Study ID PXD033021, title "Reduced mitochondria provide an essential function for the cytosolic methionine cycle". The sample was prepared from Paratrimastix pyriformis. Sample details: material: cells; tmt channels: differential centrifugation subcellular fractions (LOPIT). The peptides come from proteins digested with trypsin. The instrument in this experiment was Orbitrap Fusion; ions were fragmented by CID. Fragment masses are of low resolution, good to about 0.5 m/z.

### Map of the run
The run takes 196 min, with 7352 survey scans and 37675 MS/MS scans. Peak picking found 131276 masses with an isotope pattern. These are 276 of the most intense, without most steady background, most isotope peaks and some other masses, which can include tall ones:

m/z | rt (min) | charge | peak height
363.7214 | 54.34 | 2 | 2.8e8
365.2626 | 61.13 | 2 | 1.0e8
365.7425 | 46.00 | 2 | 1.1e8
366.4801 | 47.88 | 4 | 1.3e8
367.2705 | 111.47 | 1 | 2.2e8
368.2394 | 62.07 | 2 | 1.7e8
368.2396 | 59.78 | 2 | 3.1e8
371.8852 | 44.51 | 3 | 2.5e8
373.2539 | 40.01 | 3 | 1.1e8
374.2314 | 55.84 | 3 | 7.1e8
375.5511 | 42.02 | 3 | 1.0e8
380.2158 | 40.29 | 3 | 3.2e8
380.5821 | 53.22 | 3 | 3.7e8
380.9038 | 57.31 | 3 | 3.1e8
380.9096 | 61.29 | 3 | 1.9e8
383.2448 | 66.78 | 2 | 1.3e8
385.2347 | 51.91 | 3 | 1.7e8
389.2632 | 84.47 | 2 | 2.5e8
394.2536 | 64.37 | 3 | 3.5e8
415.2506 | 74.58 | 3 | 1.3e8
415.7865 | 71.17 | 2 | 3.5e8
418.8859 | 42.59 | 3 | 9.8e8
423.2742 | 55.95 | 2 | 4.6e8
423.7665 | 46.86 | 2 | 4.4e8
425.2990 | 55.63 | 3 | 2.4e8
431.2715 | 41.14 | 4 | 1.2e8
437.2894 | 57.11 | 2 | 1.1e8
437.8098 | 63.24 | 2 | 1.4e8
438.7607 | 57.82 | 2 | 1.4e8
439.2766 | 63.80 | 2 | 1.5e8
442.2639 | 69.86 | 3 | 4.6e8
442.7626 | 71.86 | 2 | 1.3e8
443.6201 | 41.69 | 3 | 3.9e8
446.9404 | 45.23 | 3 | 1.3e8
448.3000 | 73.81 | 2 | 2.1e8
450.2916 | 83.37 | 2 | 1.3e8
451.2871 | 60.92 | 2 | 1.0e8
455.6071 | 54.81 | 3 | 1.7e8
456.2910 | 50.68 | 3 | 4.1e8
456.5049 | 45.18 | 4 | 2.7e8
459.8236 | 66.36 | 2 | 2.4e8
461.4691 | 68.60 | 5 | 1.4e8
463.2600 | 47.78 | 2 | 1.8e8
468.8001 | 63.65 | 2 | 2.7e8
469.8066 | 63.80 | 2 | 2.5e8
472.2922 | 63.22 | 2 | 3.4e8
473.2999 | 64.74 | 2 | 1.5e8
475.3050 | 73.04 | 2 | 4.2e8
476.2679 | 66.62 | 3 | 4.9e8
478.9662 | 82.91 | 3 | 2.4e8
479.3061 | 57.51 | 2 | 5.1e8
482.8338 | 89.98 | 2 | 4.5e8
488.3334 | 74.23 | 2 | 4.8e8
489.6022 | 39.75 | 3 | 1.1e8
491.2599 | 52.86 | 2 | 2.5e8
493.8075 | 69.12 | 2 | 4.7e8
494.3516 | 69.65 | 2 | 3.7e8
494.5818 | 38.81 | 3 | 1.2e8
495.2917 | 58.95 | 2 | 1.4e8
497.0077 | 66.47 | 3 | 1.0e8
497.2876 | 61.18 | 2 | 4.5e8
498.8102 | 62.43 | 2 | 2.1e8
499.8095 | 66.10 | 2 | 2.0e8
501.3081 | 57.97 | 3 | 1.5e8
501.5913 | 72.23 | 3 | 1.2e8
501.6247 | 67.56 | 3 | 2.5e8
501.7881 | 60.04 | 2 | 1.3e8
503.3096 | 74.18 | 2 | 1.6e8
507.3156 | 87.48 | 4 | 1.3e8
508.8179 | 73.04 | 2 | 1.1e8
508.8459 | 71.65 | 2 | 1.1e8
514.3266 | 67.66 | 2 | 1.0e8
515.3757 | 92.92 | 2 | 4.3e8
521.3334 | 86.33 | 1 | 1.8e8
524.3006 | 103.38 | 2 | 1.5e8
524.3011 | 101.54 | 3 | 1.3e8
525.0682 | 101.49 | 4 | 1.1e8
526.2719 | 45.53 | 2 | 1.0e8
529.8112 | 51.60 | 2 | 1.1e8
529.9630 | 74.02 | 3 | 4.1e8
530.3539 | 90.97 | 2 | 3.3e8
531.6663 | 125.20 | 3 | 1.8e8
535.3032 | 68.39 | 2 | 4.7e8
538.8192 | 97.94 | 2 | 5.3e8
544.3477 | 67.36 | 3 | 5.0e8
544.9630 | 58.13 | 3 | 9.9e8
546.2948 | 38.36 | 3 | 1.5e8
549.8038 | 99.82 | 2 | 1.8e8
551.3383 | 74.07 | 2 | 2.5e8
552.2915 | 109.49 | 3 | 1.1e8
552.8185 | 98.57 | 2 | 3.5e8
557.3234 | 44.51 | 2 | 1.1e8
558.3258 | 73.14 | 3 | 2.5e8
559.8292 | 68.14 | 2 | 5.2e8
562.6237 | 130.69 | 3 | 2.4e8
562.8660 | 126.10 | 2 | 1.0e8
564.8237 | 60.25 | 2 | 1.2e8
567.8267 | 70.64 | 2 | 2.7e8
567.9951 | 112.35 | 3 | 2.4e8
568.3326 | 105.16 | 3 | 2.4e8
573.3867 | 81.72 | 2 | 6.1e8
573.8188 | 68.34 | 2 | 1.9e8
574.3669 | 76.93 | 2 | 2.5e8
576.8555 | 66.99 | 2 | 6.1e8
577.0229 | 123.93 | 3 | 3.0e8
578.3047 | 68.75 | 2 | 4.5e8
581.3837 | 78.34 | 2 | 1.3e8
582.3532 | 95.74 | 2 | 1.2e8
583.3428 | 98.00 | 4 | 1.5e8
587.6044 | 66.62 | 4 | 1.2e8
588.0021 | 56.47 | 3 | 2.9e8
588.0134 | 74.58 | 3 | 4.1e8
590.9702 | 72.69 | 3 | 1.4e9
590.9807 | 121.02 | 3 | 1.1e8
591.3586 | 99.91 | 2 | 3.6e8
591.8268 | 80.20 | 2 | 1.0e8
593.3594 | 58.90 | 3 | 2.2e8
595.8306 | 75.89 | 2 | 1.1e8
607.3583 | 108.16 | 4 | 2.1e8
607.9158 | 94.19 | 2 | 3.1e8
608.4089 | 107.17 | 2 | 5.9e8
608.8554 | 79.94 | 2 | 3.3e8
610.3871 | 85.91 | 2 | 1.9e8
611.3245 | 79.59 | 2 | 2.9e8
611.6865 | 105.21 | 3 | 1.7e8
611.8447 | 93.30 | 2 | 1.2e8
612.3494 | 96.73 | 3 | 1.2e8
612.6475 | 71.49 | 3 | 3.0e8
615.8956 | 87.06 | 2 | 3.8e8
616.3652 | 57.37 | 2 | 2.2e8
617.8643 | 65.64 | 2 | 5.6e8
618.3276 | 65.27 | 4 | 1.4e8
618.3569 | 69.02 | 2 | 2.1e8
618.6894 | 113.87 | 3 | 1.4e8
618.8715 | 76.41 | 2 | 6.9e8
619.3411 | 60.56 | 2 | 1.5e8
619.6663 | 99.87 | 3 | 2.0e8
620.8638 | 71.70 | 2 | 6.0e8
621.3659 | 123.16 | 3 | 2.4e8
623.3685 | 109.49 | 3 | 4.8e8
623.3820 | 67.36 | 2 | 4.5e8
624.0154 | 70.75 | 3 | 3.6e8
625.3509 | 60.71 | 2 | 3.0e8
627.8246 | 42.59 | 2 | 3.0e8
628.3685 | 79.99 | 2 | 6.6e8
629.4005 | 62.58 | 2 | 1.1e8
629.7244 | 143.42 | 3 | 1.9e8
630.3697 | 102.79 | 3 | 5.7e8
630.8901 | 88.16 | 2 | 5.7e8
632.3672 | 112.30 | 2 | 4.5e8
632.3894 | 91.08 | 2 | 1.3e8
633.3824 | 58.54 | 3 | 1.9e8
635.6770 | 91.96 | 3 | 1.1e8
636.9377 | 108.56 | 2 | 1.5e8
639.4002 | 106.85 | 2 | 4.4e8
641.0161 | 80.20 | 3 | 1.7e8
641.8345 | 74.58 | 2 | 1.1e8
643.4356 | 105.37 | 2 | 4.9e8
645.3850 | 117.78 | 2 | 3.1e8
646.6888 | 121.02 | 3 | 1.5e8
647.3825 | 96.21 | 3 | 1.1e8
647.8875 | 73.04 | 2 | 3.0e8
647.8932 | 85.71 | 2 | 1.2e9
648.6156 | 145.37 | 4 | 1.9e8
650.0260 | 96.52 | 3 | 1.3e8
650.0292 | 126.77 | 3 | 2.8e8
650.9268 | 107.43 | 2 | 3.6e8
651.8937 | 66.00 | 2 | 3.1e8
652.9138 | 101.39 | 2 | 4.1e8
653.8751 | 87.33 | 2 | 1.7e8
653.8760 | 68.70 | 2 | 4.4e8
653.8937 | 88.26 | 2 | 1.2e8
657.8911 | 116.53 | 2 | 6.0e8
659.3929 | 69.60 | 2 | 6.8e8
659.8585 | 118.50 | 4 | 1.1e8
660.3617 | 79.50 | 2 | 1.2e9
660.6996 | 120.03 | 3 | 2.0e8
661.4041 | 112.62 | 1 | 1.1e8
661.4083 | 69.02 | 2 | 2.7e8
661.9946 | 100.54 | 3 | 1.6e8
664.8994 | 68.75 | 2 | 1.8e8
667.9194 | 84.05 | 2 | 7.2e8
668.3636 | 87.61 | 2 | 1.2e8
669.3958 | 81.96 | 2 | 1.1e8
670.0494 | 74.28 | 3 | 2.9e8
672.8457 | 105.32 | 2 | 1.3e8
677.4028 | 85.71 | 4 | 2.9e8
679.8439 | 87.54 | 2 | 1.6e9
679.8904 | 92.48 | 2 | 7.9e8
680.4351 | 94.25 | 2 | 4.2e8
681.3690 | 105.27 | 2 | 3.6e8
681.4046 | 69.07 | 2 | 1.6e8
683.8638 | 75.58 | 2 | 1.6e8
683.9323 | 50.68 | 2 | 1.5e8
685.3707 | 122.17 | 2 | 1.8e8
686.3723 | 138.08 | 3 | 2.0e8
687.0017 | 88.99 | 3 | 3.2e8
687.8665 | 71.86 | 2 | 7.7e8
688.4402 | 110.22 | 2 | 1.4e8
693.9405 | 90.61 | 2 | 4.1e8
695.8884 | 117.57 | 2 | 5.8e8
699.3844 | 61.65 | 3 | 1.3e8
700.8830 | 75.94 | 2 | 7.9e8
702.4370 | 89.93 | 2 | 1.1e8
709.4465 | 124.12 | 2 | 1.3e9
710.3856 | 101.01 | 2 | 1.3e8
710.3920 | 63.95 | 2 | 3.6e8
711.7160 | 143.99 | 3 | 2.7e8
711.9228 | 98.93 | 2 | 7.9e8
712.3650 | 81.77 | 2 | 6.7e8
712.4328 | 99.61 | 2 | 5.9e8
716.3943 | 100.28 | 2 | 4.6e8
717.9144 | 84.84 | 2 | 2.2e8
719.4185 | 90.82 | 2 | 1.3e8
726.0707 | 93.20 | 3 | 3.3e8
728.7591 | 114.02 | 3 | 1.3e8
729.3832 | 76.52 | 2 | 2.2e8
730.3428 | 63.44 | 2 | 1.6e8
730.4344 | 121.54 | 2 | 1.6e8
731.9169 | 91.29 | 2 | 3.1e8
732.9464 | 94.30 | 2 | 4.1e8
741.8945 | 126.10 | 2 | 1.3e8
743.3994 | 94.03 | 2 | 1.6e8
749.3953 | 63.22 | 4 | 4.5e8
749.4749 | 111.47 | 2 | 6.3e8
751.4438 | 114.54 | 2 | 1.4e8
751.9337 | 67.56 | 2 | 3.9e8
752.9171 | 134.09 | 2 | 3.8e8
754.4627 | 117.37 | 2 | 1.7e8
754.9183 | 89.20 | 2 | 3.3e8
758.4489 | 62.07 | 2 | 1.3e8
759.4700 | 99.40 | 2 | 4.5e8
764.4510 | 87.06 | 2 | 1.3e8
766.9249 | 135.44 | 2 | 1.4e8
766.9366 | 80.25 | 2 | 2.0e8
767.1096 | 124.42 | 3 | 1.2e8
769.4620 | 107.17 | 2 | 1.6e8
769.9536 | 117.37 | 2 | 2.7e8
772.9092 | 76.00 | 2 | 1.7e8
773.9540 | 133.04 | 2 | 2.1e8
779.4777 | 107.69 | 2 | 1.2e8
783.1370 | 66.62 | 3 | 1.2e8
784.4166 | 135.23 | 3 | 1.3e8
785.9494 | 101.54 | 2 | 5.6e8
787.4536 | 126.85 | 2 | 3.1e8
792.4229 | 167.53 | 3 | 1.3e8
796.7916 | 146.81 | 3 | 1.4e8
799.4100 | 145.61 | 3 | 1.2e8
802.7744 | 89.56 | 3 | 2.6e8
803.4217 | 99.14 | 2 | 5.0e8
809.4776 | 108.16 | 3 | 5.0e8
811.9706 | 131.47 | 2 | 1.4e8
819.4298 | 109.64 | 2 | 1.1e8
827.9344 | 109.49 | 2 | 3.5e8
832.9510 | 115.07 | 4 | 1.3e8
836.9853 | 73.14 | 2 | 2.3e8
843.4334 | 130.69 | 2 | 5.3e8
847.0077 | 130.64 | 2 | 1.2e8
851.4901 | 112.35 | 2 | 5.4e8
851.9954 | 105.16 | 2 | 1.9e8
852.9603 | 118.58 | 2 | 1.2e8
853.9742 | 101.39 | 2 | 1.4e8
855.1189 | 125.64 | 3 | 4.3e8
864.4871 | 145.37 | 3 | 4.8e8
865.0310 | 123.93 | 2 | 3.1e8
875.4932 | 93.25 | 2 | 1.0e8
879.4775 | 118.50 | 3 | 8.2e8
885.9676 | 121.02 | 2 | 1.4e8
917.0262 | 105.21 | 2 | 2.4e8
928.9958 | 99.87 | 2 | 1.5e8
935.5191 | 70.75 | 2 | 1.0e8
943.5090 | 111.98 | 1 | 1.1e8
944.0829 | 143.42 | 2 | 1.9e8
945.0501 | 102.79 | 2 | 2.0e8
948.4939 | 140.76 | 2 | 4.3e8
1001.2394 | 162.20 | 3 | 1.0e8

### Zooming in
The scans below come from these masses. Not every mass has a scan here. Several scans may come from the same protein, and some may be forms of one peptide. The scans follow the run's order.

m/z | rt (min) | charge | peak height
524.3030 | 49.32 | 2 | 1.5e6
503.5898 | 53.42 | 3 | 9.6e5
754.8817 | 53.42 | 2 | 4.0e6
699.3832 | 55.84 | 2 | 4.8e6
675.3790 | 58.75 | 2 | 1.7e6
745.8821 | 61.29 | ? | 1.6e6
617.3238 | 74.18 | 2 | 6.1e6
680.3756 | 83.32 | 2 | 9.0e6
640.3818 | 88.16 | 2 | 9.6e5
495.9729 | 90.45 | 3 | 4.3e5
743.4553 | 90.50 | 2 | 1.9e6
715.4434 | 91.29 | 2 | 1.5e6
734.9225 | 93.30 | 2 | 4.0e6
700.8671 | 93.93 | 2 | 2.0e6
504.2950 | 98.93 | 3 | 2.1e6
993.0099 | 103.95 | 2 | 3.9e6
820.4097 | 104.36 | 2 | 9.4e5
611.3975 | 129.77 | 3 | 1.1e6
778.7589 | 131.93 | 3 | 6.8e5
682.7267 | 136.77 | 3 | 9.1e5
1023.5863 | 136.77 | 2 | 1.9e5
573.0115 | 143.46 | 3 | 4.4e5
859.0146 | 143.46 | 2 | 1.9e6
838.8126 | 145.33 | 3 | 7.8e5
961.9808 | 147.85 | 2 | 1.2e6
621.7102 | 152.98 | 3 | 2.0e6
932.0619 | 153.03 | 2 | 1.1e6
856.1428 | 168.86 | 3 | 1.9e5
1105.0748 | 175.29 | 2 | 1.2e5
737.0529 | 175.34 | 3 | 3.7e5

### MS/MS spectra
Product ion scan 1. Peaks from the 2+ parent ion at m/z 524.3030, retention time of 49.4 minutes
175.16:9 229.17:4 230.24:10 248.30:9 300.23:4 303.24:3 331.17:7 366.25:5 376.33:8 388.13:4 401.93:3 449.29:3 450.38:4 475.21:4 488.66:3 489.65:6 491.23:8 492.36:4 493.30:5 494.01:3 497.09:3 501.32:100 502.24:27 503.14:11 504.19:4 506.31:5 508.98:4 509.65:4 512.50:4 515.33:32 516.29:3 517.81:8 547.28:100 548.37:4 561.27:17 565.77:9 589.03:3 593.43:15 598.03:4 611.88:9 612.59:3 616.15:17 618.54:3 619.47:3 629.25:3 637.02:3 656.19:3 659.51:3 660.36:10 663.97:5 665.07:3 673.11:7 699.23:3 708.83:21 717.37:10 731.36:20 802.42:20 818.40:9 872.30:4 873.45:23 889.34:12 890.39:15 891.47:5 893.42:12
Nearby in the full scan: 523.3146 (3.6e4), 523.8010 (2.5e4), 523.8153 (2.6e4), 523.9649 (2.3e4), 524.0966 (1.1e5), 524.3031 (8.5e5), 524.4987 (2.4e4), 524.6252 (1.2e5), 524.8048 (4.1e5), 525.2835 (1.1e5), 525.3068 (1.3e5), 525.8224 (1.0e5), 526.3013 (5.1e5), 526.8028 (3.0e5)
Top hit: [TMT6plex]-TTDLAAAR
Chance of being right: 0.99
Could also be: none
Annotated peaks: y1 = 175.16, y2-NH3 = 229.17, a1 = 303.24, b1 = 331.17, y4 = 388.13, y5 = 501.32, y5 iso1 = 502.24, precursor-H2O(2+) = 515.33, b3 = 547.28, b3 iso1 = 548.37, b4 = 660.36, y7 = 717.37, b5 = 731.36, b6 = 802.42, b7 = 873.45

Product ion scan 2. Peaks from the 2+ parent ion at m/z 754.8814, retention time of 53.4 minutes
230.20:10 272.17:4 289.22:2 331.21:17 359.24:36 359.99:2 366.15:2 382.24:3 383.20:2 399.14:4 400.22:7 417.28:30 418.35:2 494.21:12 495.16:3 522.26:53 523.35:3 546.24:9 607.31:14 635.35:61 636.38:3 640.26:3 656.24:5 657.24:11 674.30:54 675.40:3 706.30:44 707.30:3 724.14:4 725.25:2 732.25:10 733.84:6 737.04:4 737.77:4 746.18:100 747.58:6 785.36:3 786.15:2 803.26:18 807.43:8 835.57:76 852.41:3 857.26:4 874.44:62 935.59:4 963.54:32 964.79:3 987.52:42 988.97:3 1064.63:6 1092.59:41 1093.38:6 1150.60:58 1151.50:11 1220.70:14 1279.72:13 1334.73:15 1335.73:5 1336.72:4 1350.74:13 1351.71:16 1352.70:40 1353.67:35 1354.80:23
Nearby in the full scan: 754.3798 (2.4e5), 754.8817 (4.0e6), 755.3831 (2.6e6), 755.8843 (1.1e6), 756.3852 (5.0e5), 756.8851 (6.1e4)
Top hit: [TMT6plex]-EYIAEQEQNR
Chance of being right: 0.99
Could also be: none
Annotated peaks: y2-NH3 = 272.17, y2 = 289.22, a1 = 331.21, b1 = 359.24, y3-NH3 = 400.22, y3 = 417.28, y3 iso1 = 418.35, y8(2+) or a2 = 494.21, b2 = 522.26, b2 iso1 = 523.35, y4 = 546.24, a3 = 607.31, b3 = 635.35, b3 iso1 = 636.38, y5-NH3 = 657.24, y5 = 674.30, y5 iso1 = 675.40, b4 = 706.30, b4 iso1 = 707.30, precursor-H2O(2+) = 746.18, y6-H2O = 785.36, y6 = 803.26, a5 = 807.43, b5 = 835.57, y7 = 874.44, a6 = 935.59, b6 = 963.54, y8 = 987.52, a7 = 1064.63, b7 = 1092.59, y9 = 1150.60, y9 iso1 = 1151.50, b8 = 1220.70, b9 = 1334.73, b9 iso1 = 1335.73

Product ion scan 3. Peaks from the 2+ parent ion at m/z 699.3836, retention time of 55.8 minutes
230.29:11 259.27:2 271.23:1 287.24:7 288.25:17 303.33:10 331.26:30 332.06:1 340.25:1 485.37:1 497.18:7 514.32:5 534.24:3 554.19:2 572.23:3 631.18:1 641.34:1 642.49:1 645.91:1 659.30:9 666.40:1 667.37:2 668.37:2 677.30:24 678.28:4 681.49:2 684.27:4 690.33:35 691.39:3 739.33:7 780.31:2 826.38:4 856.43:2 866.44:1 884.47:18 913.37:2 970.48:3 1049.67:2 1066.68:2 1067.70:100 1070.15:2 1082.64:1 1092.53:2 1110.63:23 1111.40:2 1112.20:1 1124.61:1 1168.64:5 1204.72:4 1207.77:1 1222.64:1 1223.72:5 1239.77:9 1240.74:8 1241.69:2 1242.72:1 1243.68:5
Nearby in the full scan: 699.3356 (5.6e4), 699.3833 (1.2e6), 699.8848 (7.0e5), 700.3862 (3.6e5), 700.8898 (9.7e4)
Top hit: [TMT6plex]-TPGSSPQPELR
Chance of being right: 0.99
Could also be: none
Annotated peaks: y2 = 288.25, a1 = 303.33, b1 = 331.26, y4 = 514.32, y10(2+) = 534.24, b4 = 572.23, b5 = 659.30, precursor-H2O(2+) = 690.33, y7 = 826.38, b7 = 884.47, y9 = 970.48, y10-H2O = 1049.67, y10 = 1067.70, b9 = 1110.63, b10 = 1223.72

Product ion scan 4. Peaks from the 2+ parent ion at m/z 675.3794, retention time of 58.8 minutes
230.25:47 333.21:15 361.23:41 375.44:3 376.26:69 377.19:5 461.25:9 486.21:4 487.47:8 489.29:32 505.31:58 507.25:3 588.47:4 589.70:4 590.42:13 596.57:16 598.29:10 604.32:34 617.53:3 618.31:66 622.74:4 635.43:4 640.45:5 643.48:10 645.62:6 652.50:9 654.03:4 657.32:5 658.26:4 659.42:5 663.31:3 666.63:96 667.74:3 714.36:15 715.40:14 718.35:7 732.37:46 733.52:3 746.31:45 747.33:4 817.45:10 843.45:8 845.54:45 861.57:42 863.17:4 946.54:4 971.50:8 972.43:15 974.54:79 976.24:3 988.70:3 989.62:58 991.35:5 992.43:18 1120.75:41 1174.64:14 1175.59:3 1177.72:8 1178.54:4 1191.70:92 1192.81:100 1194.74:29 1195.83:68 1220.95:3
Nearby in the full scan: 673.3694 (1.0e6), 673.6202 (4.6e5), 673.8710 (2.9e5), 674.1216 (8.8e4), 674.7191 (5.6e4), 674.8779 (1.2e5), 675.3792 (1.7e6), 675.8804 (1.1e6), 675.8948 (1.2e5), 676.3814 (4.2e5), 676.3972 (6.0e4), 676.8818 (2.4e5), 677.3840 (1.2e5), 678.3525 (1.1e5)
Top hit: [TMT6plex]-MQEQVEK[TMT6plex]
Chance of being right: 0.99
Could also be: none
Annotated peaks: a1 = 333.21, b1 = 361.23, y1 = 376.26, y1 iso1 = 377.19, a2 = 461.25, b2 = 489.29, y2 = 505.31, a3 = 590.42, y3 = 604.32, b3 = 618.31, precursor-H2O(2+) = 666.63, y4-H2O = 714.36, a4 = 718.35, y4 = 732.37, y4 iso1 = 733.52, b4 = 746.31, b4 iso1 = 747.33, a5 = 817.45, y5-H2O = 843.45, b5 = 845.54, y5 = 861.57, a6 = 946.54, y6-H2O = 971.50, y6-NH3 = 972.43, b6 = 974.54, y6 = 989.62

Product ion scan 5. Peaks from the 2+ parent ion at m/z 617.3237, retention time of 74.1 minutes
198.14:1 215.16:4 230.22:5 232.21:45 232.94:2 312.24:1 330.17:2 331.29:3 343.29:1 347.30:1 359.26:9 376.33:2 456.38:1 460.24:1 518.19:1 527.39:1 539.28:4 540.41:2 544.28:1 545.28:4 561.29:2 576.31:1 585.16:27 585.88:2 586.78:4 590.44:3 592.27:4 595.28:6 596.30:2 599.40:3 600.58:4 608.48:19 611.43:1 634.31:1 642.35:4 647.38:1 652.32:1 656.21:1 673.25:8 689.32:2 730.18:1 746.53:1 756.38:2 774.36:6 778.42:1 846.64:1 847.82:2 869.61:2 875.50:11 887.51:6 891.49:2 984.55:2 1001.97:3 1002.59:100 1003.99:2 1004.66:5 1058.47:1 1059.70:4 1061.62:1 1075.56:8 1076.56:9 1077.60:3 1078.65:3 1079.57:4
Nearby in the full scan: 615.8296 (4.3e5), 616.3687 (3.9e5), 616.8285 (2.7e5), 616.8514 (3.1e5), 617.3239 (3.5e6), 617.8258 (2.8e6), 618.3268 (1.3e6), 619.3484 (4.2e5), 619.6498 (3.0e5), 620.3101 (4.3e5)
Top hit: [TMT6plex]-EWQTLDGR
Chance of being right: 0.99
Could also be: none
Annotated peaks: y2-NH3 = 215.16, y2 = 232.21, a1 = 331.29, b1 = 359.26, b2 = 545.28, precursor-H2O(2+) = 608.48, b3 = 673.25, y6 = 689.32, b4 = 774.36, b5-H2O = 869.61, y7 = 875.50, b5 = 887.51, b6 = 1002.59, b7 = 1059.70

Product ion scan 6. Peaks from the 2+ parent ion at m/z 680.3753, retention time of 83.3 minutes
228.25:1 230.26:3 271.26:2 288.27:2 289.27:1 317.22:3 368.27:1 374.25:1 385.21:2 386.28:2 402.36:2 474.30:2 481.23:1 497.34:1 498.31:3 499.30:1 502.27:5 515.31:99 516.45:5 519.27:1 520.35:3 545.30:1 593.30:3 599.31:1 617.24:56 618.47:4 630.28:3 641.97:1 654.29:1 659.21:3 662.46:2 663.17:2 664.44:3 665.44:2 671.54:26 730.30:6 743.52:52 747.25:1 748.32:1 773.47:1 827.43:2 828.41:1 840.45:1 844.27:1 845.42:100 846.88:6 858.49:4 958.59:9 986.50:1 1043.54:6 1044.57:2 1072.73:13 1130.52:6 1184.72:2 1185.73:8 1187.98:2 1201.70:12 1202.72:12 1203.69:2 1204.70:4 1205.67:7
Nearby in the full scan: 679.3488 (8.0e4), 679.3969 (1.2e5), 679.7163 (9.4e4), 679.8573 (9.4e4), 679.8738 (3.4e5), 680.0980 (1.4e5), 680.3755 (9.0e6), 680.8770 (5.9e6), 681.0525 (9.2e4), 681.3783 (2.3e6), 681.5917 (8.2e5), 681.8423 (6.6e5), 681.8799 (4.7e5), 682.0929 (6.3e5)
Top hit: [TMT6plex]-SGQDLDLNLR
Chance of being right: 0.99
Could also be: none
Annotated peaks: b1 = 317.22, y4-NH3 = 498.31, y4-NH3 iso1 = 499.30, b3 = 502.27, y4 = 515.31, y4 iso1 = 516.45, b4 = 617.24, y5 = 630.28, precursor-H2O(2+) = 671.54, b5 = 730.30, y6 = 743.52, b6-H2O = 827.43, b6 = 845.42, y7 = 858.49, b7 = 958.59, y9 = 1043.54, y9 iso1 = 1044.57, b8 = 1072.73, b9 = 1185.73

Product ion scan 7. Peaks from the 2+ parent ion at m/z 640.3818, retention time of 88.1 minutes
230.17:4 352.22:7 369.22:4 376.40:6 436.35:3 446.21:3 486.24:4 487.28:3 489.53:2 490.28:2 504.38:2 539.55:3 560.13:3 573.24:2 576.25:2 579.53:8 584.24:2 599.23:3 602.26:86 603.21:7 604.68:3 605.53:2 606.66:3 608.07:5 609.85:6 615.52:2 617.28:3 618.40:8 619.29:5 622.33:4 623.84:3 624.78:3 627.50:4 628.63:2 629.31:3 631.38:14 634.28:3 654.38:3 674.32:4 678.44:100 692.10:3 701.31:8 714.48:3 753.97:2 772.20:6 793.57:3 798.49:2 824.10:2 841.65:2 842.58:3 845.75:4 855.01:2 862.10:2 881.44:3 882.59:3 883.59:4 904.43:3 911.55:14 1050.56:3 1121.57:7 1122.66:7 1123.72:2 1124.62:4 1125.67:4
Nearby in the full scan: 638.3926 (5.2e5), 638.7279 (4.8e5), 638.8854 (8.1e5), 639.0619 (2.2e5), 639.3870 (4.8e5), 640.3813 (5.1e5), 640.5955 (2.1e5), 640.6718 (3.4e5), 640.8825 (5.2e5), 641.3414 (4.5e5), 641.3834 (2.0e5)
Top hit: [TMT6plex]-GTVDVPLPPR
Chance of being right: 0.99
Could also be: none
Annotated peaks: y3-NH3 = 352.22, y3 = 369.22, b4 = 602.26, b4 iso1 = 603.21, precursor-H2O(2+) = 631.38, y6 = 678.44, b5 = 701.31, y7 = 793.57, b6 = 798.49, a7 = 883.59, b7 = 911.55

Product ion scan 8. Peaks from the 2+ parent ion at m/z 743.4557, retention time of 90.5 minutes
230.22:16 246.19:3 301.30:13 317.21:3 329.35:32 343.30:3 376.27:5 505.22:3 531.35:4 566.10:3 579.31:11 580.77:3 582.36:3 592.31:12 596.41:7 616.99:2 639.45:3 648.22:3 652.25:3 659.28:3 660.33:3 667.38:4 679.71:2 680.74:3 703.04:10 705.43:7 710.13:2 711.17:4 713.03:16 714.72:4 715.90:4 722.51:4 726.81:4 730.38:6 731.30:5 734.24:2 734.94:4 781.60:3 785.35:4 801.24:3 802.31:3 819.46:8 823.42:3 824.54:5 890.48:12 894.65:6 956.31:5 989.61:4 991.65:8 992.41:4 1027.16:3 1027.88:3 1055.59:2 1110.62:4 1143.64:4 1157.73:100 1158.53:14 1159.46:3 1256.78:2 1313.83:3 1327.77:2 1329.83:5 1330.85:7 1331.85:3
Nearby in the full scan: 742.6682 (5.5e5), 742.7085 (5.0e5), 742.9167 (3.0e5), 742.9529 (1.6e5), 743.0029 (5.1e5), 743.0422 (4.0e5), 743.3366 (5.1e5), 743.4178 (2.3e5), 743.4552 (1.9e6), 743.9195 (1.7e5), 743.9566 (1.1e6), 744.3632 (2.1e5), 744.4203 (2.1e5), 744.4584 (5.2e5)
Top hit: [TMT6plex]-VPAVANISEK[TMT6plex]
Chance of being right: 0.99
Could also be: none
Annotated peaks: a1 = 301.30, b1 = 329.35, y1 = 376.27, y2 = 505.22, y9(2+) = 579.31, y3 = 592.31, b4 = 596.41, a5 = 639.45, b5 = 667.38, y4 = 705.43, b6 = 781.60, y5 = 819.46, y6 = 890.48, b7 = 894.65, y7 = 989.61, b9 = 1110.62, y9 = 1157.73, y9 iso1 = 1158.53

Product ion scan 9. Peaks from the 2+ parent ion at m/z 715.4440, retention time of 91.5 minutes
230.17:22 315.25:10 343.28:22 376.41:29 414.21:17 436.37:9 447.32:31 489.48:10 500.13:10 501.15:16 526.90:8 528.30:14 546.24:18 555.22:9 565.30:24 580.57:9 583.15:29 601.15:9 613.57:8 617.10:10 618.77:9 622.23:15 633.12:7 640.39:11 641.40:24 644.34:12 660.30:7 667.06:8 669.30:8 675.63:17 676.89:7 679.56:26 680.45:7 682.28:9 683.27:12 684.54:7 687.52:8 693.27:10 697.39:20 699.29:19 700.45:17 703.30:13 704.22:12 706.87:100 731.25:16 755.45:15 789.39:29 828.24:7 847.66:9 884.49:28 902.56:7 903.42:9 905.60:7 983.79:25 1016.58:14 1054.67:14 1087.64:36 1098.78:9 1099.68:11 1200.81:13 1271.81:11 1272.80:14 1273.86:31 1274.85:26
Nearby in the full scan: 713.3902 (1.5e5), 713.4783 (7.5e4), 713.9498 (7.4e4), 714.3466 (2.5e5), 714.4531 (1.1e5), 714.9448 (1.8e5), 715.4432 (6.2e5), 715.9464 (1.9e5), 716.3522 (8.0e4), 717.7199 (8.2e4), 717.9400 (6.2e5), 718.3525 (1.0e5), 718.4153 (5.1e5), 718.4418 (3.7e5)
Top hit: [TMT6plex]-LANLNEVAK[TMT6plex]
Chance of being right: 0.99
Could also be: none
Annotated peaks: a1 = 315.25, b1 = 343.28, y1 = 376.41, b2 = 414.21, y2 = 447.32, b3 = 528.30, y3 = 546.24, a4 = 613.57, b4 = 641.40, y4 = 675.63, precursor-H2O(2+) = 706.87, b5 = 755.45, y5 = 789.39, b6 = 884.49, y6 = 902.56, y7 = 1016.58, b8 = 1054.67, y8 = 1087.64

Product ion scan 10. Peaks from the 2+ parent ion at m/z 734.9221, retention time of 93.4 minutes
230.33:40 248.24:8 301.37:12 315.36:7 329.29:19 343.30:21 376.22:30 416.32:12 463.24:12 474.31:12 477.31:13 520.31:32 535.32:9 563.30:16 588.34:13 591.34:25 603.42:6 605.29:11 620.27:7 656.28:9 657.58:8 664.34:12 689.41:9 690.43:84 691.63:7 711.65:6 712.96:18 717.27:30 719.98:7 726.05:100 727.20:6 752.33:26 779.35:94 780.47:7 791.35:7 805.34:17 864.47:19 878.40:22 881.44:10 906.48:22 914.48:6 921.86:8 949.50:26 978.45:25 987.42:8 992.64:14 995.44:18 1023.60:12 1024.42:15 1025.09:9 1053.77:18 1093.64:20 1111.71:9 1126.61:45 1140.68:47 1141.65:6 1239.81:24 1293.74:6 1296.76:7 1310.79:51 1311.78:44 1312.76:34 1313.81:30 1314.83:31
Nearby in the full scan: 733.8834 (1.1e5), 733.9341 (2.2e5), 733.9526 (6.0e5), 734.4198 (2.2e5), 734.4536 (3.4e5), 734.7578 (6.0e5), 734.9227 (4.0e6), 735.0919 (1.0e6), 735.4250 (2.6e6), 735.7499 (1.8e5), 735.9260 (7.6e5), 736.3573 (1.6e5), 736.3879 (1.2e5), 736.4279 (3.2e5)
Top hit: [TMT6plex]-VSFTDVAGSK[TMT6plex]
Chance of being right: 0.99
Could also be: none
Annotated peaks: a1 = 301.37, b1 = 329.29, y1 = 376.22, b2 = 416.32, y2 = 463.24, y3 = 520.31, a3 = 535.32, b3 = 563.30, y4 = 591.34, b4 = 664.34, y5 = 690.43, precursor-H2O(2+) = 726.05, b5 = 779.35, b5 iso1 = 780.47, y6 = 805.34, b6 = 878.40, y7 = 906.48, b7 = 949.50, b9 = 1093.64, y9 = 1140.68, y9 iso1 = 1141.65

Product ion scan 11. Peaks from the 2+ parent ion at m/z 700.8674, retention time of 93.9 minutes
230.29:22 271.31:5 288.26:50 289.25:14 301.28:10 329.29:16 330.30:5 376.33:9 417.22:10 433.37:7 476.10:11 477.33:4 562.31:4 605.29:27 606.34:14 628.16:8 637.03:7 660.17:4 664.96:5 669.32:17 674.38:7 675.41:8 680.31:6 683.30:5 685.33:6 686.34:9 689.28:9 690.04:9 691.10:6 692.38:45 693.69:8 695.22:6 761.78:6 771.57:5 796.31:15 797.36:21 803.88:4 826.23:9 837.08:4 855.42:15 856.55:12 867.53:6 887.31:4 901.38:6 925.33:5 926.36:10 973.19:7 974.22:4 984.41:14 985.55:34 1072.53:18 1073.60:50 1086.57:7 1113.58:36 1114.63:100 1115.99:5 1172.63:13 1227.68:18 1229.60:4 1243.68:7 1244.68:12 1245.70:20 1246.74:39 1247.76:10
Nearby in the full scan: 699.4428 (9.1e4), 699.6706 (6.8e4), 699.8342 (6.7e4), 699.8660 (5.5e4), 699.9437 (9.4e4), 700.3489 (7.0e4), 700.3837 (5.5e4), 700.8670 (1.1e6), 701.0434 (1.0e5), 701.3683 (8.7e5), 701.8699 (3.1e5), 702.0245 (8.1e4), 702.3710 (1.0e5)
Top hit: [TMT6plex]-VFESYEEIR
Chance of being right: 0.99
Could also be: none
Annotated peaks: y2-NH3 = 271.31, y2 = 288.26, a1 = 301.28, b1 = 329.29, y3 = 417.22, b2 = 476.10, b3 = 605.29, b3 iso1 = 606.34, b4-H2O = 674.38, y6 = 796.31, b5 = 855.42, y7 = 925.33, b6 = 984.41, y8 = 1072.53, b7 = 1113.58

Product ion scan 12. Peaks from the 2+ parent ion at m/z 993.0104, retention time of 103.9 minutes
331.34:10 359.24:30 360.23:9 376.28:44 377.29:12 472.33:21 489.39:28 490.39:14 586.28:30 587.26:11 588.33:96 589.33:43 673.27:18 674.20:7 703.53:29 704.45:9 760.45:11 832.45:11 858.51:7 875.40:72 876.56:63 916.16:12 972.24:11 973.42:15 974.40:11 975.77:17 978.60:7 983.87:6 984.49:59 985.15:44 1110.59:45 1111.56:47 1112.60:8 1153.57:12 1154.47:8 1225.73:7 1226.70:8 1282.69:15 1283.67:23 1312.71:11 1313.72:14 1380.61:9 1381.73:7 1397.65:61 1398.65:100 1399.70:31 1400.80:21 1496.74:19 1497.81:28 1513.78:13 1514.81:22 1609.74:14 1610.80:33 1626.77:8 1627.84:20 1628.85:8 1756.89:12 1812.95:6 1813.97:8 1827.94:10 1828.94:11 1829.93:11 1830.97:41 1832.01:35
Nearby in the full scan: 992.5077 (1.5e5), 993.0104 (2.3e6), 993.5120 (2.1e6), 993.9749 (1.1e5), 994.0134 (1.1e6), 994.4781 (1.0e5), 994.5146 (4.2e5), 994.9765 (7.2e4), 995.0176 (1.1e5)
Top hit: not identified

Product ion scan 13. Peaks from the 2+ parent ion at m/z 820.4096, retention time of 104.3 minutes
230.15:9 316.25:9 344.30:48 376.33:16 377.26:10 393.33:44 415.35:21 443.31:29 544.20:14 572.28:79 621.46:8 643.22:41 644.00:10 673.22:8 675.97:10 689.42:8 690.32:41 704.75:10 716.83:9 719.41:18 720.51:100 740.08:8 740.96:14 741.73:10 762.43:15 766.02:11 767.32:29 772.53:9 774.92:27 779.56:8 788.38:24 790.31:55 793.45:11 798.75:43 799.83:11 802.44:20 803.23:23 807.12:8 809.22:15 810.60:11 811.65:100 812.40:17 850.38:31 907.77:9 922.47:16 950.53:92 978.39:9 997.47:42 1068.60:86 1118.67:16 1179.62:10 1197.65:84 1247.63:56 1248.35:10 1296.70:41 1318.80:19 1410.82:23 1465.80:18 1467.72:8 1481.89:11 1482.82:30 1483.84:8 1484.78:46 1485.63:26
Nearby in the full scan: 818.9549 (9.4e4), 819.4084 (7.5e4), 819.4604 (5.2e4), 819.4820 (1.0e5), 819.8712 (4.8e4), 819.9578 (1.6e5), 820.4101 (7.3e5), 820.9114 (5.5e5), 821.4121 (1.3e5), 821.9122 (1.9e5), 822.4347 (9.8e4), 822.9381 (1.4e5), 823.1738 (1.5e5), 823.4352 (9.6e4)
Top hit: [TMT6plex]-NVEAFC[Carbamidomethyl]PAEAFR
Chance of being right: 0.99
Could also be: none
Annotated peaks: a1 = 316.25, b1 = 344.30, y3-NH3 = 376.33, y3 = 393.33, a2 = 415.35, b2 = 443.31, a3 = 544.20, b3 = 572.28, b4 = 643.22, y6-NH3 = 673.22, y6 = 690.32, a5 = 762.43, b5-H2O = 772.53, b5 = 790.31, precursor-H2O(2+) = 811.65, y7 = 850.38, a6 = 922.47, b6 = 950.53, y8 = 997.47, y9 = 1068.60, b8 = 1118.67, y10-H2O = 1179.62, y10 = 1197.65, b9 = 1247.63, y11 = 1296.70, b10 = 1318.80, b11 = 1465.80

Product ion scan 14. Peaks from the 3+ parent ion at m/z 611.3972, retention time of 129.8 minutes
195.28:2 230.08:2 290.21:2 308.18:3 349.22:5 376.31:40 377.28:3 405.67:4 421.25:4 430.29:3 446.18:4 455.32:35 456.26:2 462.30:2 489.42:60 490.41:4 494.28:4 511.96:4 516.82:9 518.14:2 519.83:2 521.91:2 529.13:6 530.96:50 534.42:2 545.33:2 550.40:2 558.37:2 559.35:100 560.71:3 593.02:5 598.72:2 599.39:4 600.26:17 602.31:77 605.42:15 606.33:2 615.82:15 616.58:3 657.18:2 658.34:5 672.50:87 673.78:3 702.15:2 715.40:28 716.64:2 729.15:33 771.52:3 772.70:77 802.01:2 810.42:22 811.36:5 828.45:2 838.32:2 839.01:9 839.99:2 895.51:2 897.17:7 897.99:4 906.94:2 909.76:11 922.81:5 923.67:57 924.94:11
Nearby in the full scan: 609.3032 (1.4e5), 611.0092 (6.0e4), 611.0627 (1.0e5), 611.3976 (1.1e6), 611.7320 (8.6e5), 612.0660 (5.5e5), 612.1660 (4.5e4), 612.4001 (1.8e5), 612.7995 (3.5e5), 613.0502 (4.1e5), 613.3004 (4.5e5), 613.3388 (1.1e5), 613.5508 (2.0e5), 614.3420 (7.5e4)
Top hit: [TMT6plex]-AEVAPLLHGLLLK[TMT6plex]
Chance of being right: 0.99
Could also be: none
Annotated peaks: y1 = 376.31, y1 iso1 = 377.28, b2 = 430.29, y6(2+) = 455.32, b7(2+) = 462.30, y2 = 489.42, y2 iso1 = 490.41, y7(2+) = 511.96, b8(2+) = 530.96, b9(2+) = 559.35, b4 = 600.26, y3 = 602.31, precursor-H2O(3+) = 605.42, b10(2+) = 615.82, b11(2+) = 672.50, y4 = 715.40, b12(2+) = 729.15, y5 = 772.70, b6 = 810.42, b6 iso1 = 811.36, y6 = 909.76, b7 = 923.67

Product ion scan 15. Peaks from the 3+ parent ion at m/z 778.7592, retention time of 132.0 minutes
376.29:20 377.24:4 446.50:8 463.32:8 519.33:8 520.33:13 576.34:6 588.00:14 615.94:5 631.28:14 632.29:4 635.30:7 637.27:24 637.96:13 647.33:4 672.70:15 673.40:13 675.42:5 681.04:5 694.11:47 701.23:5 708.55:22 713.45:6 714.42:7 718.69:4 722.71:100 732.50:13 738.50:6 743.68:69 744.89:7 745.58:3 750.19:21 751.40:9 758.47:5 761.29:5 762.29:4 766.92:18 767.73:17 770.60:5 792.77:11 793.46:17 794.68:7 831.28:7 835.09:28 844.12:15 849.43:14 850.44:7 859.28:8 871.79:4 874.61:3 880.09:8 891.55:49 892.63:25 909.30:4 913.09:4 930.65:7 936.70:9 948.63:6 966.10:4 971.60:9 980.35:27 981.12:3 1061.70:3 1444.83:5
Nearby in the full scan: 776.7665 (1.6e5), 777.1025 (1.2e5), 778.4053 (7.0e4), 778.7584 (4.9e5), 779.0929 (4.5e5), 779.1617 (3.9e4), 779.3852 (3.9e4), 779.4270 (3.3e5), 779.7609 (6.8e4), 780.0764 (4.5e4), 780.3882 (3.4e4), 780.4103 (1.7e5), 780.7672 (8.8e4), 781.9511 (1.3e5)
Top hit: [TMT6plex]-STTPGWSVEVLVVDDGSK[TMT6plex]
Chance of being right: 0.99
Could also be: none
Annotated peaks: y1 = 376.29, y1 iso1 = 377.24, y2 = 463.32, b3 = 519.33, y3 = 520.33, b9(2+) = 588.00, y4 = 635.30, b10(2+) = 637.27, b5 = 673.40, b11(2+) = 694.11, y12(2+) = 738.50, b12(2+) = 743.68, b13(2+) = 792.77, y6 = 849.43, b16(2+) = 936.70, y7 = 948.63, b17(2+) = 980.35, y8 = 1061.70

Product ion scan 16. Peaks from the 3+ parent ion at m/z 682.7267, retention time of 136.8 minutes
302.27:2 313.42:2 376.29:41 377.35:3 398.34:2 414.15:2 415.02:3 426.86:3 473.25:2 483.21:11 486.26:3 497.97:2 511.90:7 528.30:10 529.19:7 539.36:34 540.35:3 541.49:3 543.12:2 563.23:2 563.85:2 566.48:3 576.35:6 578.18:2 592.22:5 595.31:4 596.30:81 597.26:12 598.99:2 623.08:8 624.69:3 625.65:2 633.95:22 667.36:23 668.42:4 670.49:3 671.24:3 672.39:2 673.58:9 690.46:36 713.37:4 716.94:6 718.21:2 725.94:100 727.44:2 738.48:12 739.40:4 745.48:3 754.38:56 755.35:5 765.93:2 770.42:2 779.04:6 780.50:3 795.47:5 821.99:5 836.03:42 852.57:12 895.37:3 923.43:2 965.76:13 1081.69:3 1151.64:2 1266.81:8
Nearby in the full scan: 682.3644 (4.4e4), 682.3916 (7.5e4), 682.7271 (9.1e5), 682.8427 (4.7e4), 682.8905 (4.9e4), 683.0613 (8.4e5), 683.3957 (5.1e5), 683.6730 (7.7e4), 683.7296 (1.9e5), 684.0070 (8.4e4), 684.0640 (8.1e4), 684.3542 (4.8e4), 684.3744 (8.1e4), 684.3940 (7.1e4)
Top hit: [TMT6plex]-ALNPLGGLGEDLAGYK[TMT6plex]
Chance of being right: 0.99
Could also be: none
Annotated peaks: y1 = 376.29, y1 iso1 = 377.35, b2 = 414.15, b8(2+) = 483.21, b9(2+) = 511.90, b3 = 528.30, y2 = 539.36, y2 iso1 = 540.35, b10(2+) = 576.35, y3 = 596.30, y3 iso1 = 597.26, b11(2+) = 633.95, y4 = 667.36, y4 iso1 = 668.42, b12(2+) = 690.46, b13-H2O(2+) = 716.94, b13(2+) = 725.94, b5 = 738.48, b5 iso1 = 739.40, b14-H2O(2+) = 745.48, b14(2+) = 754.38, y5 = 780.50, b6 = 795.47, b15(2+) = 836.03, b7 = 852.57, y6 = 895.37, b8 = 965.76, y8 = 1081.69, b10 = 1151.64, b11 = 1266.81

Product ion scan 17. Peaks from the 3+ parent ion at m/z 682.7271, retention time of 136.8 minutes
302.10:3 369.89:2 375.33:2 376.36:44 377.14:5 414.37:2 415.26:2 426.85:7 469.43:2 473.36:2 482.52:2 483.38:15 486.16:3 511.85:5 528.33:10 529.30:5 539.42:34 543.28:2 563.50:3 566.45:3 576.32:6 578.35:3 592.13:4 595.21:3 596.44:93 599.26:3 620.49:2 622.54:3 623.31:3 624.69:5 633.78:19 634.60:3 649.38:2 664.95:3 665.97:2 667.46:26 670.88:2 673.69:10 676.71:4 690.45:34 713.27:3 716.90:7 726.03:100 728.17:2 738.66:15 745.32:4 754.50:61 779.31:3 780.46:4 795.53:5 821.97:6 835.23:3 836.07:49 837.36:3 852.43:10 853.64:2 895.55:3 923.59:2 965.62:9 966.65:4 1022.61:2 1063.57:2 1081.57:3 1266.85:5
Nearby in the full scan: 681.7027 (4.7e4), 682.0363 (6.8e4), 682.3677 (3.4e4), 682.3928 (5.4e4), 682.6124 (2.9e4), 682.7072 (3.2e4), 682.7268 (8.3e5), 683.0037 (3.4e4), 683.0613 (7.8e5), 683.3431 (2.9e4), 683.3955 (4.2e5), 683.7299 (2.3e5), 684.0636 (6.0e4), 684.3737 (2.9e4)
Same precursor as scan 16 and at about the same time. Shared peaks include that scan's b15(2+), y1, y2, y3, y4, y5, y6 and y8.
Top hit: [TMT6plex]-ALNPLGGLGEDLAGYK[TMT6plex]
Chance of being right: 0.99
Could also be: none
Annotated peaks: y1 = 376.36, b2 = 414.37, b8(2+) = 483.38, b9(2+) = 511.85, b3 = 528.33, y2 = 539.42, y3 = 596.44, b11(2+) = 633.78, y4 = 667.46, b12(2+) = 690.45, b13(2+) = 726.03, b5 = 738.66, b14(2+) = 754.50, y5 = 780.46, b6 = 795.53, b15(2+) = 836.07, b7 = 852.43, y6 = 895.55, b8 = 965.62, b8 iso1 = 966.65, b9 = 1022.61, y8-H2O = 1063.57, y8 = 1081.57, b11 = 1266.85

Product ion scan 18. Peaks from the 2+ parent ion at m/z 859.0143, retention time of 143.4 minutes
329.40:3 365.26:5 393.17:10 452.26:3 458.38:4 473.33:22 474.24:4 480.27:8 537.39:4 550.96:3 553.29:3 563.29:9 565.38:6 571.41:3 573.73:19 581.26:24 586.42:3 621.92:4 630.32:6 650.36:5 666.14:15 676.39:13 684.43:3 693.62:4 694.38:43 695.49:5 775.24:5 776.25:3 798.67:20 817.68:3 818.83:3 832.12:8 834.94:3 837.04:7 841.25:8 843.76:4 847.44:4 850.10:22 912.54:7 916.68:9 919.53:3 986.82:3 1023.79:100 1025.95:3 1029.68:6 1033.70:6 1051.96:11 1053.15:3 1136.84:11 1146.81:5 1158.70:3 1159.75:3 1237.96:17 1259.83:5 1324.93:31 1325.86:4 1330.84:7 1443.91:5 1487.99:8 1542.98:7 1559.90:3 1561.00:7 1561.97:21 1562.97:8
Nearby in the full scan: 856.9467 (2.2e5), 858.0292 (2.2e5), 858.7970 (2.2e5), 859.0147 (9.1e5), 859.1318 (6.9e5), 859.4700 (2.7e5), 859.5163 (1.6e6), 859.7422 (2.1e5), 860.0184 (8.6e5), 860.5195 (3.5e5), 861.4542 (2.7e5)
Top hit: [TMT6plex]-YSTLPQNLLALVR
Chance of being right: 0.99
Could also be: none
Annotated peaks: a1 = 365.26, b1 = 393.17, a2 = 452.26, y4 = 458.38, b2 = 480.27, b3-H2O = 563.29, y5 = 571.41, b3 = 581.26, b4-H2O = 676.39, y6 = 684.43, b4 = 694.38, b4 iso1 = 695.49, y7 = 798.67, precursor-H2O(2+) = 850.10, b6 = 919.53, y9 = 1023.79, b7 = 1033.70, y10 = 1136.84, b8 = 1146.81, y11 = 1237.96, b9 = 1259.83, y12 = 1324.93, y12 iso1 = 1325.86, b10 = 1330.84, b11 = 1443.91, b12 = 1542.98

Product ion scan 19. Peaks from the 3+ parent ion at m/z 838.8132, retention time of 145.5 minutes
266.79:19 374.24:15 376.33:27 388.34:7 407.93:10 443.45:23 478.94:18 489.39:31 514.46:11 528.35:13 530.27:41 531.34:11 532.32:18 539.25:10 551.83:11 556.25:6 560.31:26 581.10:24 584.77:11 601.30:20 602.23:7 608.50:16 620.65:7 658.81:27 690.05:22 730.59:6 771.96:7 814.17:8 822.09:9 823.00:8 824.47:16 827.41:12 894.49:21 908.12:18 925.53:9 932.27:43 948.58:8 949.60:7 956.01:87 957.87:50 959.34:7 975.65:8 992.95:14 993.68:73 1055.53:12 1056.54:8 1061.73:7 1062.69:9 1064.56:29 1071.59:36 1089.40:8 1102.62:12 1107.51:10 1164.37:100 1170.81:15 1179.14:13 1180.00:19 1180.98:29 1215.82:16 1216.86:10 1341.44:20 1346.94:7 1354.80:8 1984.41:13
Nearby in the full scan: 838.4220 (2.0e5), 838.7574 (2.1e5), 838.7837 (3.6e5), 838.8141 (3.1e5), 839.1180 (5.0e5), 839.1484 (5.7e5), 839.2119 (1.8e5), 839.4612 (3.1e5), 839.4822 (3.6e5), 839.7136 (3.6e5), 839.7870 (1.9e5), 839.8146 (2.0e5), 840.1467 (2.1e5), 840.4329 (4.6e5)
Top hit: [TMT6plex]-GTPAEEAAVIADVLITSDK[TMT6plex]R
Chance of being right: 0.99
Could also be: none
Annotated peaks: y2(2+) = 266.79, b2 = 388.34, b6(2+) = 407.93, b7(2+) = 443.45, b8(2+) = 478.94, y2-H2O or y12-H2O(3+) = 514.46, a4 or b9(2+) = 528.35, y2 = 532.32, b4 = 556.25, y8(2+) = 581.10, b10(2+) = 584.77, b11(2+) = 620.65, y11(2+) = 730.59, b6 = 814.17, b17-H2O(2+) = 925.53, y6 = 948.58, b9 = 1055.53, b9 iso1 = 1056.54, y7 = 1061.73, y18(2+) = 1064.56, b19(2+) = 1170.81, y10 = 1346.94, b12 = 1354.80

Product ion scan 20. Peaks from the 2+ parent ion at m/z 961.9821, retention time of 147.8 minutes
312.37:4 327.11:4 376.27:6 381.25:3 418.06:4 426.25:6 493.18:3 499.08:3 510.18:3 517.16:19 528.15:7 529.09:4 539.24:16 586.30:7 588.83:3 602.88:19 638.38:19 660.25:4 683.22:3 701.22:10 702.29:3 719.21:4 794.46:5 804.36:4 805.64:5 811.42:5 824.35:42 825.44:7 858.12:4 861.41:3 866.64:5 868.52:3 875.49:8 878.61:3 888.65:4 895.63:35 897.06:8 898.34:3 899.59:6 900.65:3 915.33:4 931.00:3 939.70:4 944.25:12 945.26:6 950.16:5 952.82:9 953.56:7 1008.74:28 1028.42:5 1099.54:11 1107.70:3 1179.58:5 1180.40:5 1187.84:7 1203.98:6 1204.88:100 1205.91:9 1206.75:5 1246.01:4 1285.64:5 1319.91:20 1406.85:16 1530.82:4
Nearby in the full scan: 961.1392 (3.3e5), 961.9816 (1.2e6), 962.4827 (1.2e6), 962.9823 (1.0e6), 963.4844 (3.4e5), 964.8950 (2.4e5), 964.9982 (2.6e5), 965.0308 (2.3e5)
Top hit: [Acetyl]-MQNTSDPVLAWVLNHR
Chance of being right: 0.99
Could also be: none
Annotated peaks: y2 = 312.37, y3 = 426.25, b4-H2O = 499.08, b4 = 517.16, y4 = 539.24, b5-H2O = 586.30, y10(2+) = 602.88, y5 = 638.38, b6-H2O = 701.22, b6 = 719.21, y14(2+) = 811.42, y6 = 824.35, y6 iso1 = 825.44, y15(2+) = 875.49, y7-NH3 = 878.61, y7 = 895.63, b8-NH3 = 898.34, b8 = 915.33, precursor-H2O(2+) = 952.82, y8 = 1008.74, b9 = 1028.42, b10 = 1099.54, y9 = 1107.70, y10-NH3 = 1187.84, y10 = 1204.88, y10 iso1 = 1205.91, b11 = 1285.64, y11 = 1319.91, y12 = 1406.85

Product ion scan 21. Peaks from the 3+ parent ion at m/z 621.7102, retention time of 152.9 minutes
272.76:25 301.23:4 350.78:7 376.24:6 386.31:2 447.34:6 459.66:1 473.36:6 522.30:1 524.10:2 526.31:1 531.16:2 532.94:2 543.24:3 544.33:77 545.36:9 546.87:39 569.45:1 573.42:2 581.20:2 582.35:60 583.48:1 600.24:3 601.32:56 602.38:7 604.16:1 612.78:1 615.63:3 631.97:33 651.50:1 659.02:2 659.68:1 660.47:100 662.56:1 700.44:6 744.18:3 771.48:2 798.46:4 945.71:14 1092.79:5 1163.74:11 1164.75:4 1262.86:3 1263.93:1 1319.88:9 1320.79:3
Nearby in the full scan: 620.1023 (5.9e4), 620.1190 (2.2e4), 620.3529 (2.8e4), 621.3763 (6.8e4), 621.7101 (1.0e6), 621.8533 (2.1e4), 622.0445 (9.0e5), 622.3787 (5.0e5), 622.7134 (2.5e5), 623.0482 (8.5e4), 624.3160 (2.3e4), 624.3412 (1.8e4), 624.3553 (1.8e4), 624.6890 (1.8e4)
Top hit: [TMT6plex]-LLLGGDFFAVGPAK[TMT6plex]
Chance of being right: 0.99
Could also be: none
Annotated peaks: y3(2+) = 272.76, y4(2+) = 301.23, y5(2+) = 350.78, y1 = 376.24, y6(2+) = 386.31, y2 = 447.34, b7(2+) = 473.36, y3 = 544.33, y3 iso1 = 545.36, b8(2+) = 546.87, b3 = 569.45, b9-H2O(2+) = 573.42, b9(2+) = 582.35, y4 = 601.32, y4 iso1 = 602.38, b10(2+) = 631.97, b11(2+) = 660.47, y5 = 700.44, b6 = 798.46, b7 = 945.71, b8 = 1092.79, b9 = 1163.74, b9 iso1 = 1164.75, b10 = 1262.86, b10 iso1 = 1263.93, b11 = 1319.88, b11 iso1 = 1320.79

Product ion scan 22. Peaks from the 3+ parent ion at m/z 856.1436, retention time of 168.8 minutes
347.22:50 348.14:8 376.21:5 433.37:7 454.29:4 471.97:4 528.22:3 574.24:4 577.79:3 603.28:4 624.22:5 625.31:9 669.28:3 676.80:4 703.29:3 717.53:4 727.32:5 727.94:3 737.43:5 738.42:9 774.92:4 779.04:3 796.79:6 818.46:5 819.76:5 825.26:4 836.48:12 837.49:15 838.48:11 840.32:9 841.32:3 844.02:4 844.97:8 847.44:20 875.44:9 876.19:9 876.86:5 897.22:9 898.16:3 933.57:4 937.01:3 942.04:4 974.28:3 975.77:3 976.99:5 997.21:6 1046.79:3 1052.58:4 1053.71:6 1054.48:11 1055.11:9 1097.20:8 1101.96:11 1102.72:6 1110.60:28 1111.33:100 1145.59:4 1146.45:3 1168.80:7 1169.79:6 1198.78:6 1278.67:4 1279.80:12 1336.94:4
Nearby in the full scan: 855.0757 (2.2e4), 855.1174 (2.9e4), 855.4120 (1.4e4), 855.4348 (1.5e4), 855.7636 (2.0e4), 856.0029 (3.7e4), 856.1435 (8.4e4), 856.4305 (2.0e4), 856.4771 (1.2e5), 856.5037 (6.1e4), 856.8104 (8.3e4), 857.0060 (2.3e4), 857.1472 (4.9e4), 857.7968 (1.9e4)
Top hit: [TMT6plex]-ITGLILTQVGSGPQVVAEGGIPC[Carbamidomethyl]A
Chance of being right: 0.90
Could also be: none
Annotated peaks: y3 = 347.22, y6 = 574.24, y7 = 703.29, b15(2+) = 847.44, b16(2+) = 897.22, b18(2+) = 997.21, b20(2+) = 1054.48, b21-H2O(2+) = 1101.96, b21(2+) = 1110.60, b9 = 1168.80, b9 iso1 = 1169.79

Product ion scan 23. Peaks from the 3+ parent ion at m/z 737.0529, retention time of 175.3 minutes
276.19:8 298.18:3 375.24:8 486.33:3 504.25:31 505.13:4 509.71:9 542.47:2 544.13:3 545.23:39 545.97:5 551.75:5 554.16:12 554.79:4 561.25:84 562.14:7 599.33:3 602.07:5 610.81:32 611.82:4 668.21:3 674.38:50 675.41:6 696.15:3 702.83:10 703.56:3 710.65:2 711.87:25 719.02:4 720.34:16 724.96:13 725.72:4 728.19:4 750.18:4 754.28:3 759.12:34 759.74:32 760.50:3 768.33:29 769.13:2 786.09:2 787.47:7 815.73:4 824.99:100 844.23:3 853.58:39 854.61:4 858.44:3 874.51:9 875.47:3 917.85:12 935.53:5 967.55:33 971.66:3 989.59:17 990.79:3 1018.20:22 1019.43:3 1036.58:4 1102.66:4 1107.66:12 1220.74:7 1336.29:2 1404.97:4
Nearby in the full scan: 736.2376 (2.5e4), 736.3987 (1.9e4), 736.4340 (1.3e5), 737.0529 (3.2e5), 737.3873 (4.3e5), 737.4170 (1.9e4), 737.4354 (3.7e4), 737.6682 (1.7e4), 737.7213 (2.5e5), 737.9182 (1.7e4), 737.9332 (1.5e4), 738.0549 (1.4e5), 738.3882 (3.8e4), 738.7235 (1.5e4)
Top hit: [TMT6plex]-C[Carbamidomethyl]LVDSMTAIDSLIGEVTR
Chance of being right: 0.99
Could also be: none
Annotated peaks: y2 = 276.19, y3 = 375.24, y4 = 504.25, y4 iso1 = 505.13, y10(2+) = 551.75, y5 = 561.25, y5 iso1 = 562.14, b9(2+) = 610.81, y6 = 674.38, y6 iso1 = 675.41, b11-H2O(2+) = 702.83, b11(2+) = 711.87, b12-H2O(2+) = 759.74, b12(2+) = 768.33, y7 = 787.47, b13(2+) = 824.99, b14(2+) = 853.58, y8 = 874.51, y8 iso1 = 875.47, b15(2+) = 917.85, b6 = 935.53, b16(2+) = 967.55, y9 = 989.59, y9 iso1 = 990.79, b17(2+) = 1018.20, b7 = 1036.58, y10 = 1102.66, b8 = 1107.66, b9 = 1220.74

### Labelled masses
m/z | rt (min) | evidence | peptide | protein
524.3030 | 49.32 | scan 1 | [TMT6plex]-TTDLAAAR | Ion-transporting P-type ATPase (A0ABQ8UL26)
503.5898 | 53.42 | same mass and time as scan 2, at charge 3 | [TMT6plex]-EYIAEQEQNR | Lactate dehydrogenase (A0ABQ8UGB2)
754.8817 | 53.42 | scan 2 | [TMT6plex]-EYIAEQEQNR | Lactate dehydrogenase (A0ABQ8UGB2)
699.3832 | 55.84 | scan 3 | [TMT6plex]-TPGSSPQPELR | Pollen coat oleosin-glycine rich protein (A0ABQ8USG3)
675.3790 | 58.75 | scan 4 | [TMT6plex]-MQEQVEK[TMT6plex] | Ion-transporting P-type ATPase (A0ABQ8UL26)
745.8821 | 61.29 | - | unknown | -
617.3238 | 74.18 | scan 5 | [TMT6plex]-EWQTLDGR | Ion-transporting P-type ATPase (A0ABQ8UL26)
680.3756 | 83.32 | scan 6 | [TMT6plex]-SGQDLDLNLR | Dolichyl-phosphate beta-glucosyltransferase (A0ABQ8UEY8)
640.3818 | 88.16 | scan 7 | [TMT6plex]-GTVDVPLPPR | Pollen coat oleosin-glycine rich protein (A0ABQ8USG3)
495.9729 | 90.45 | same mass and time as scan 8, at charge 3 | [TMT6plex]-VPAVANISEK[TMT6plex] | Serine hydroxymethyltransferase (A0ABQ8UKY6)
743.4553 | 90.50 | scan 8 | [TMT6plex]-VPAVANISEK[TMT6plex] | Serine hydroxymethyltransferase (A0ABQ8UKY6)
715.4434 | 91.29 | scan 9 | [TMT6plex]-LANLNEVAK[TMT6plex] | Serine hydroxymethyltransferase (A0ABQ8UKY6)
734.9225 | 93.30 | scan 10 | [TMT6plex]-VSFTDVAGSK[TMT6plex] | Dolichyl-phosphate beta-glucosyltransferase (A0ABQ8UEY8)
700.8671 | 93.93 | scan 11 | [TMT6plex]-VFESYEEIR | Telomere length regulation protein conserved domain-containing protein (A0ABQ8UE57)
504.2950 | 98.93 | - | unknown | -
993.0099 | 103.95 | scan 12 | unknown | -
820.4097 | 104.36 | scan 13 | [TMT6plex]-NVEAFC[Carbamidomethyl]PAEAFR | Lactate dehydrogenase (A0ABQ8UGB2)
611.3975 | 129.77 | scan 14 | [TMT6plex]-AEVAPLLHGLLLK[TMT6plex] | Telomere length regulation protein conserved domain-containing protein (A0ABQ8UE57)
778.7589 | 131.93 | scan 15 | [TMT6plex]-STTPGWSVEVLVVDDGSK[TMT6plex] | Dolichyl-phosphate beta-glucosyltransferase (A0ABQ8UEY8)
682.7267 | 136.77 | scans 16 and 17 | [TMT6plex]-ALNPLGGLGEDLAGYK[TMT6plex] | Lactate dehydrogenase (A0ABQ8UGB2)
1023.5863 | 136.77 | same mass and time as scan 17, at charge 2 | [TMT6plex]-ALNPLGGLGEDLAGYK[TMT6plex] | Lactate dehydrogenase (A0ABQ8UGB2)
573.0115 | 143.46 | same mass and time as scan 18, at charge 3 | [TMT6plex]-YSTLPQNLLALVR | Telomere length regulation protein conserved domain-containing protein (A0ABQ8UE57)
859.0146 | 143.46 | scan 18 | [TMT6plex]-YSTLPQNLLALVR | Telomere length regulation protein conserved domain-containing protein (A0ABQ8UE57)
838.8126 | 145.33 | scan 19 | [TMT6plex]-GTPAEEAAVIADVLITSDK[TMT6plex]R | Lactate dehydrogenase (A0ABQ8UGB2)
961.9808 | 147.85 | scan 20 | [Acetyl]-MQNTSDPVLAWVLNHR | peptidylprolyl isomerase (A0ABQ8U966)
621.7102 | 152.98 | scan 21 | [TMT6plex]-LLLGGDFFAVGPAK[TMT6plex] | Pollen coat oleosin-glycine rich protein (A0ABQ8USG3)
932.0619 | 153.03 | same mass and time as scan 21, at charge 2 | [TMT6plex]-LLLGGDFFAVGPAK[TMT6plex] | Pollen coat oleosin-glycine rich protein (A0ABQ8USG3)
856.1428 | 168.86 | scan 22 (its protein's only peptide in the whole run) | [TMT6plex]-ITGLILTQVGSGPQVVAEGGIPC[Carbamidomethyl]A | Diphosphomevalonate decarboxylase (A0ABQ8USU2) (rests on one peptide)
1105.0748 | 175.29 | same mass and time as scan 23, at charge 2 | [TMT6plex]-C[Carbamidomethyl]LVDSMTAIDSLIGEVTR | peptidylprolyl isomerase (A0ABQ8U966)
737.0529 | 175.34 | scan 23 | [TMT6plex]-C[Carbamidomethyl]LVDSMTAIDSLIGEVTR | peptidylprolyl isomerase (A0ABQ8U966)

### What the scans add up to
- Scans 1, 4 and 5: 3 peptides of Ion-transporting P-type ATPase (PAPYR_4941, A0ABQ8UL26). These scans cover residues 750-757, 919-925 and 1658-1665 of its 3622 residues.
- Scans 2, 13, 16, 17 and 19: 4 peptides of Lactate dehydrogenase (PAPYR_7734, A0ABQ8UGB2). These scans cover residues 111-130, 316-331, 377-388 and 417-426 of its 1689 residues.
- Scans 3, 7 and 21: 3 peptides of Pollen coat oleosin-glycine rich protein (PAPYR_2885, A0ABQ8USG3). These scans cover residues 293-302, 432-442 and 529-542 of its 2351 residues.
- Scans 6, 10 and 15: 3 peptides of Dolichyl-phosphate beta-glucosyltransferase (PAPYR_7761, A0ABQ8UEY8). These scans cover residues 496-513, 523-532 and 678-687 of its 745 residues.
- Scans 8 and 9: 2 peptides of Serine hydroxymethyltransferase (PAPYR_5925, A0ABQ8UKY6). These scans cover residues 36-44 and 171-180 of its 539 residues.
- Scans 11, 14 and 18: 3 peptides of Telomere length regulation protein conserved domain-containing protein (PAPYR_6930, A0ABQ8UE57). These scans cover residues 364-376, 484-496 and 725-733 of its 2213 residues.
- Scans 20 and 23: 2 peptides of peptidylprolyl isomerase (PAPYR_9065, A0ABQ8U966). These scans cover residues 1-16 and 221-238 of its 446 residues.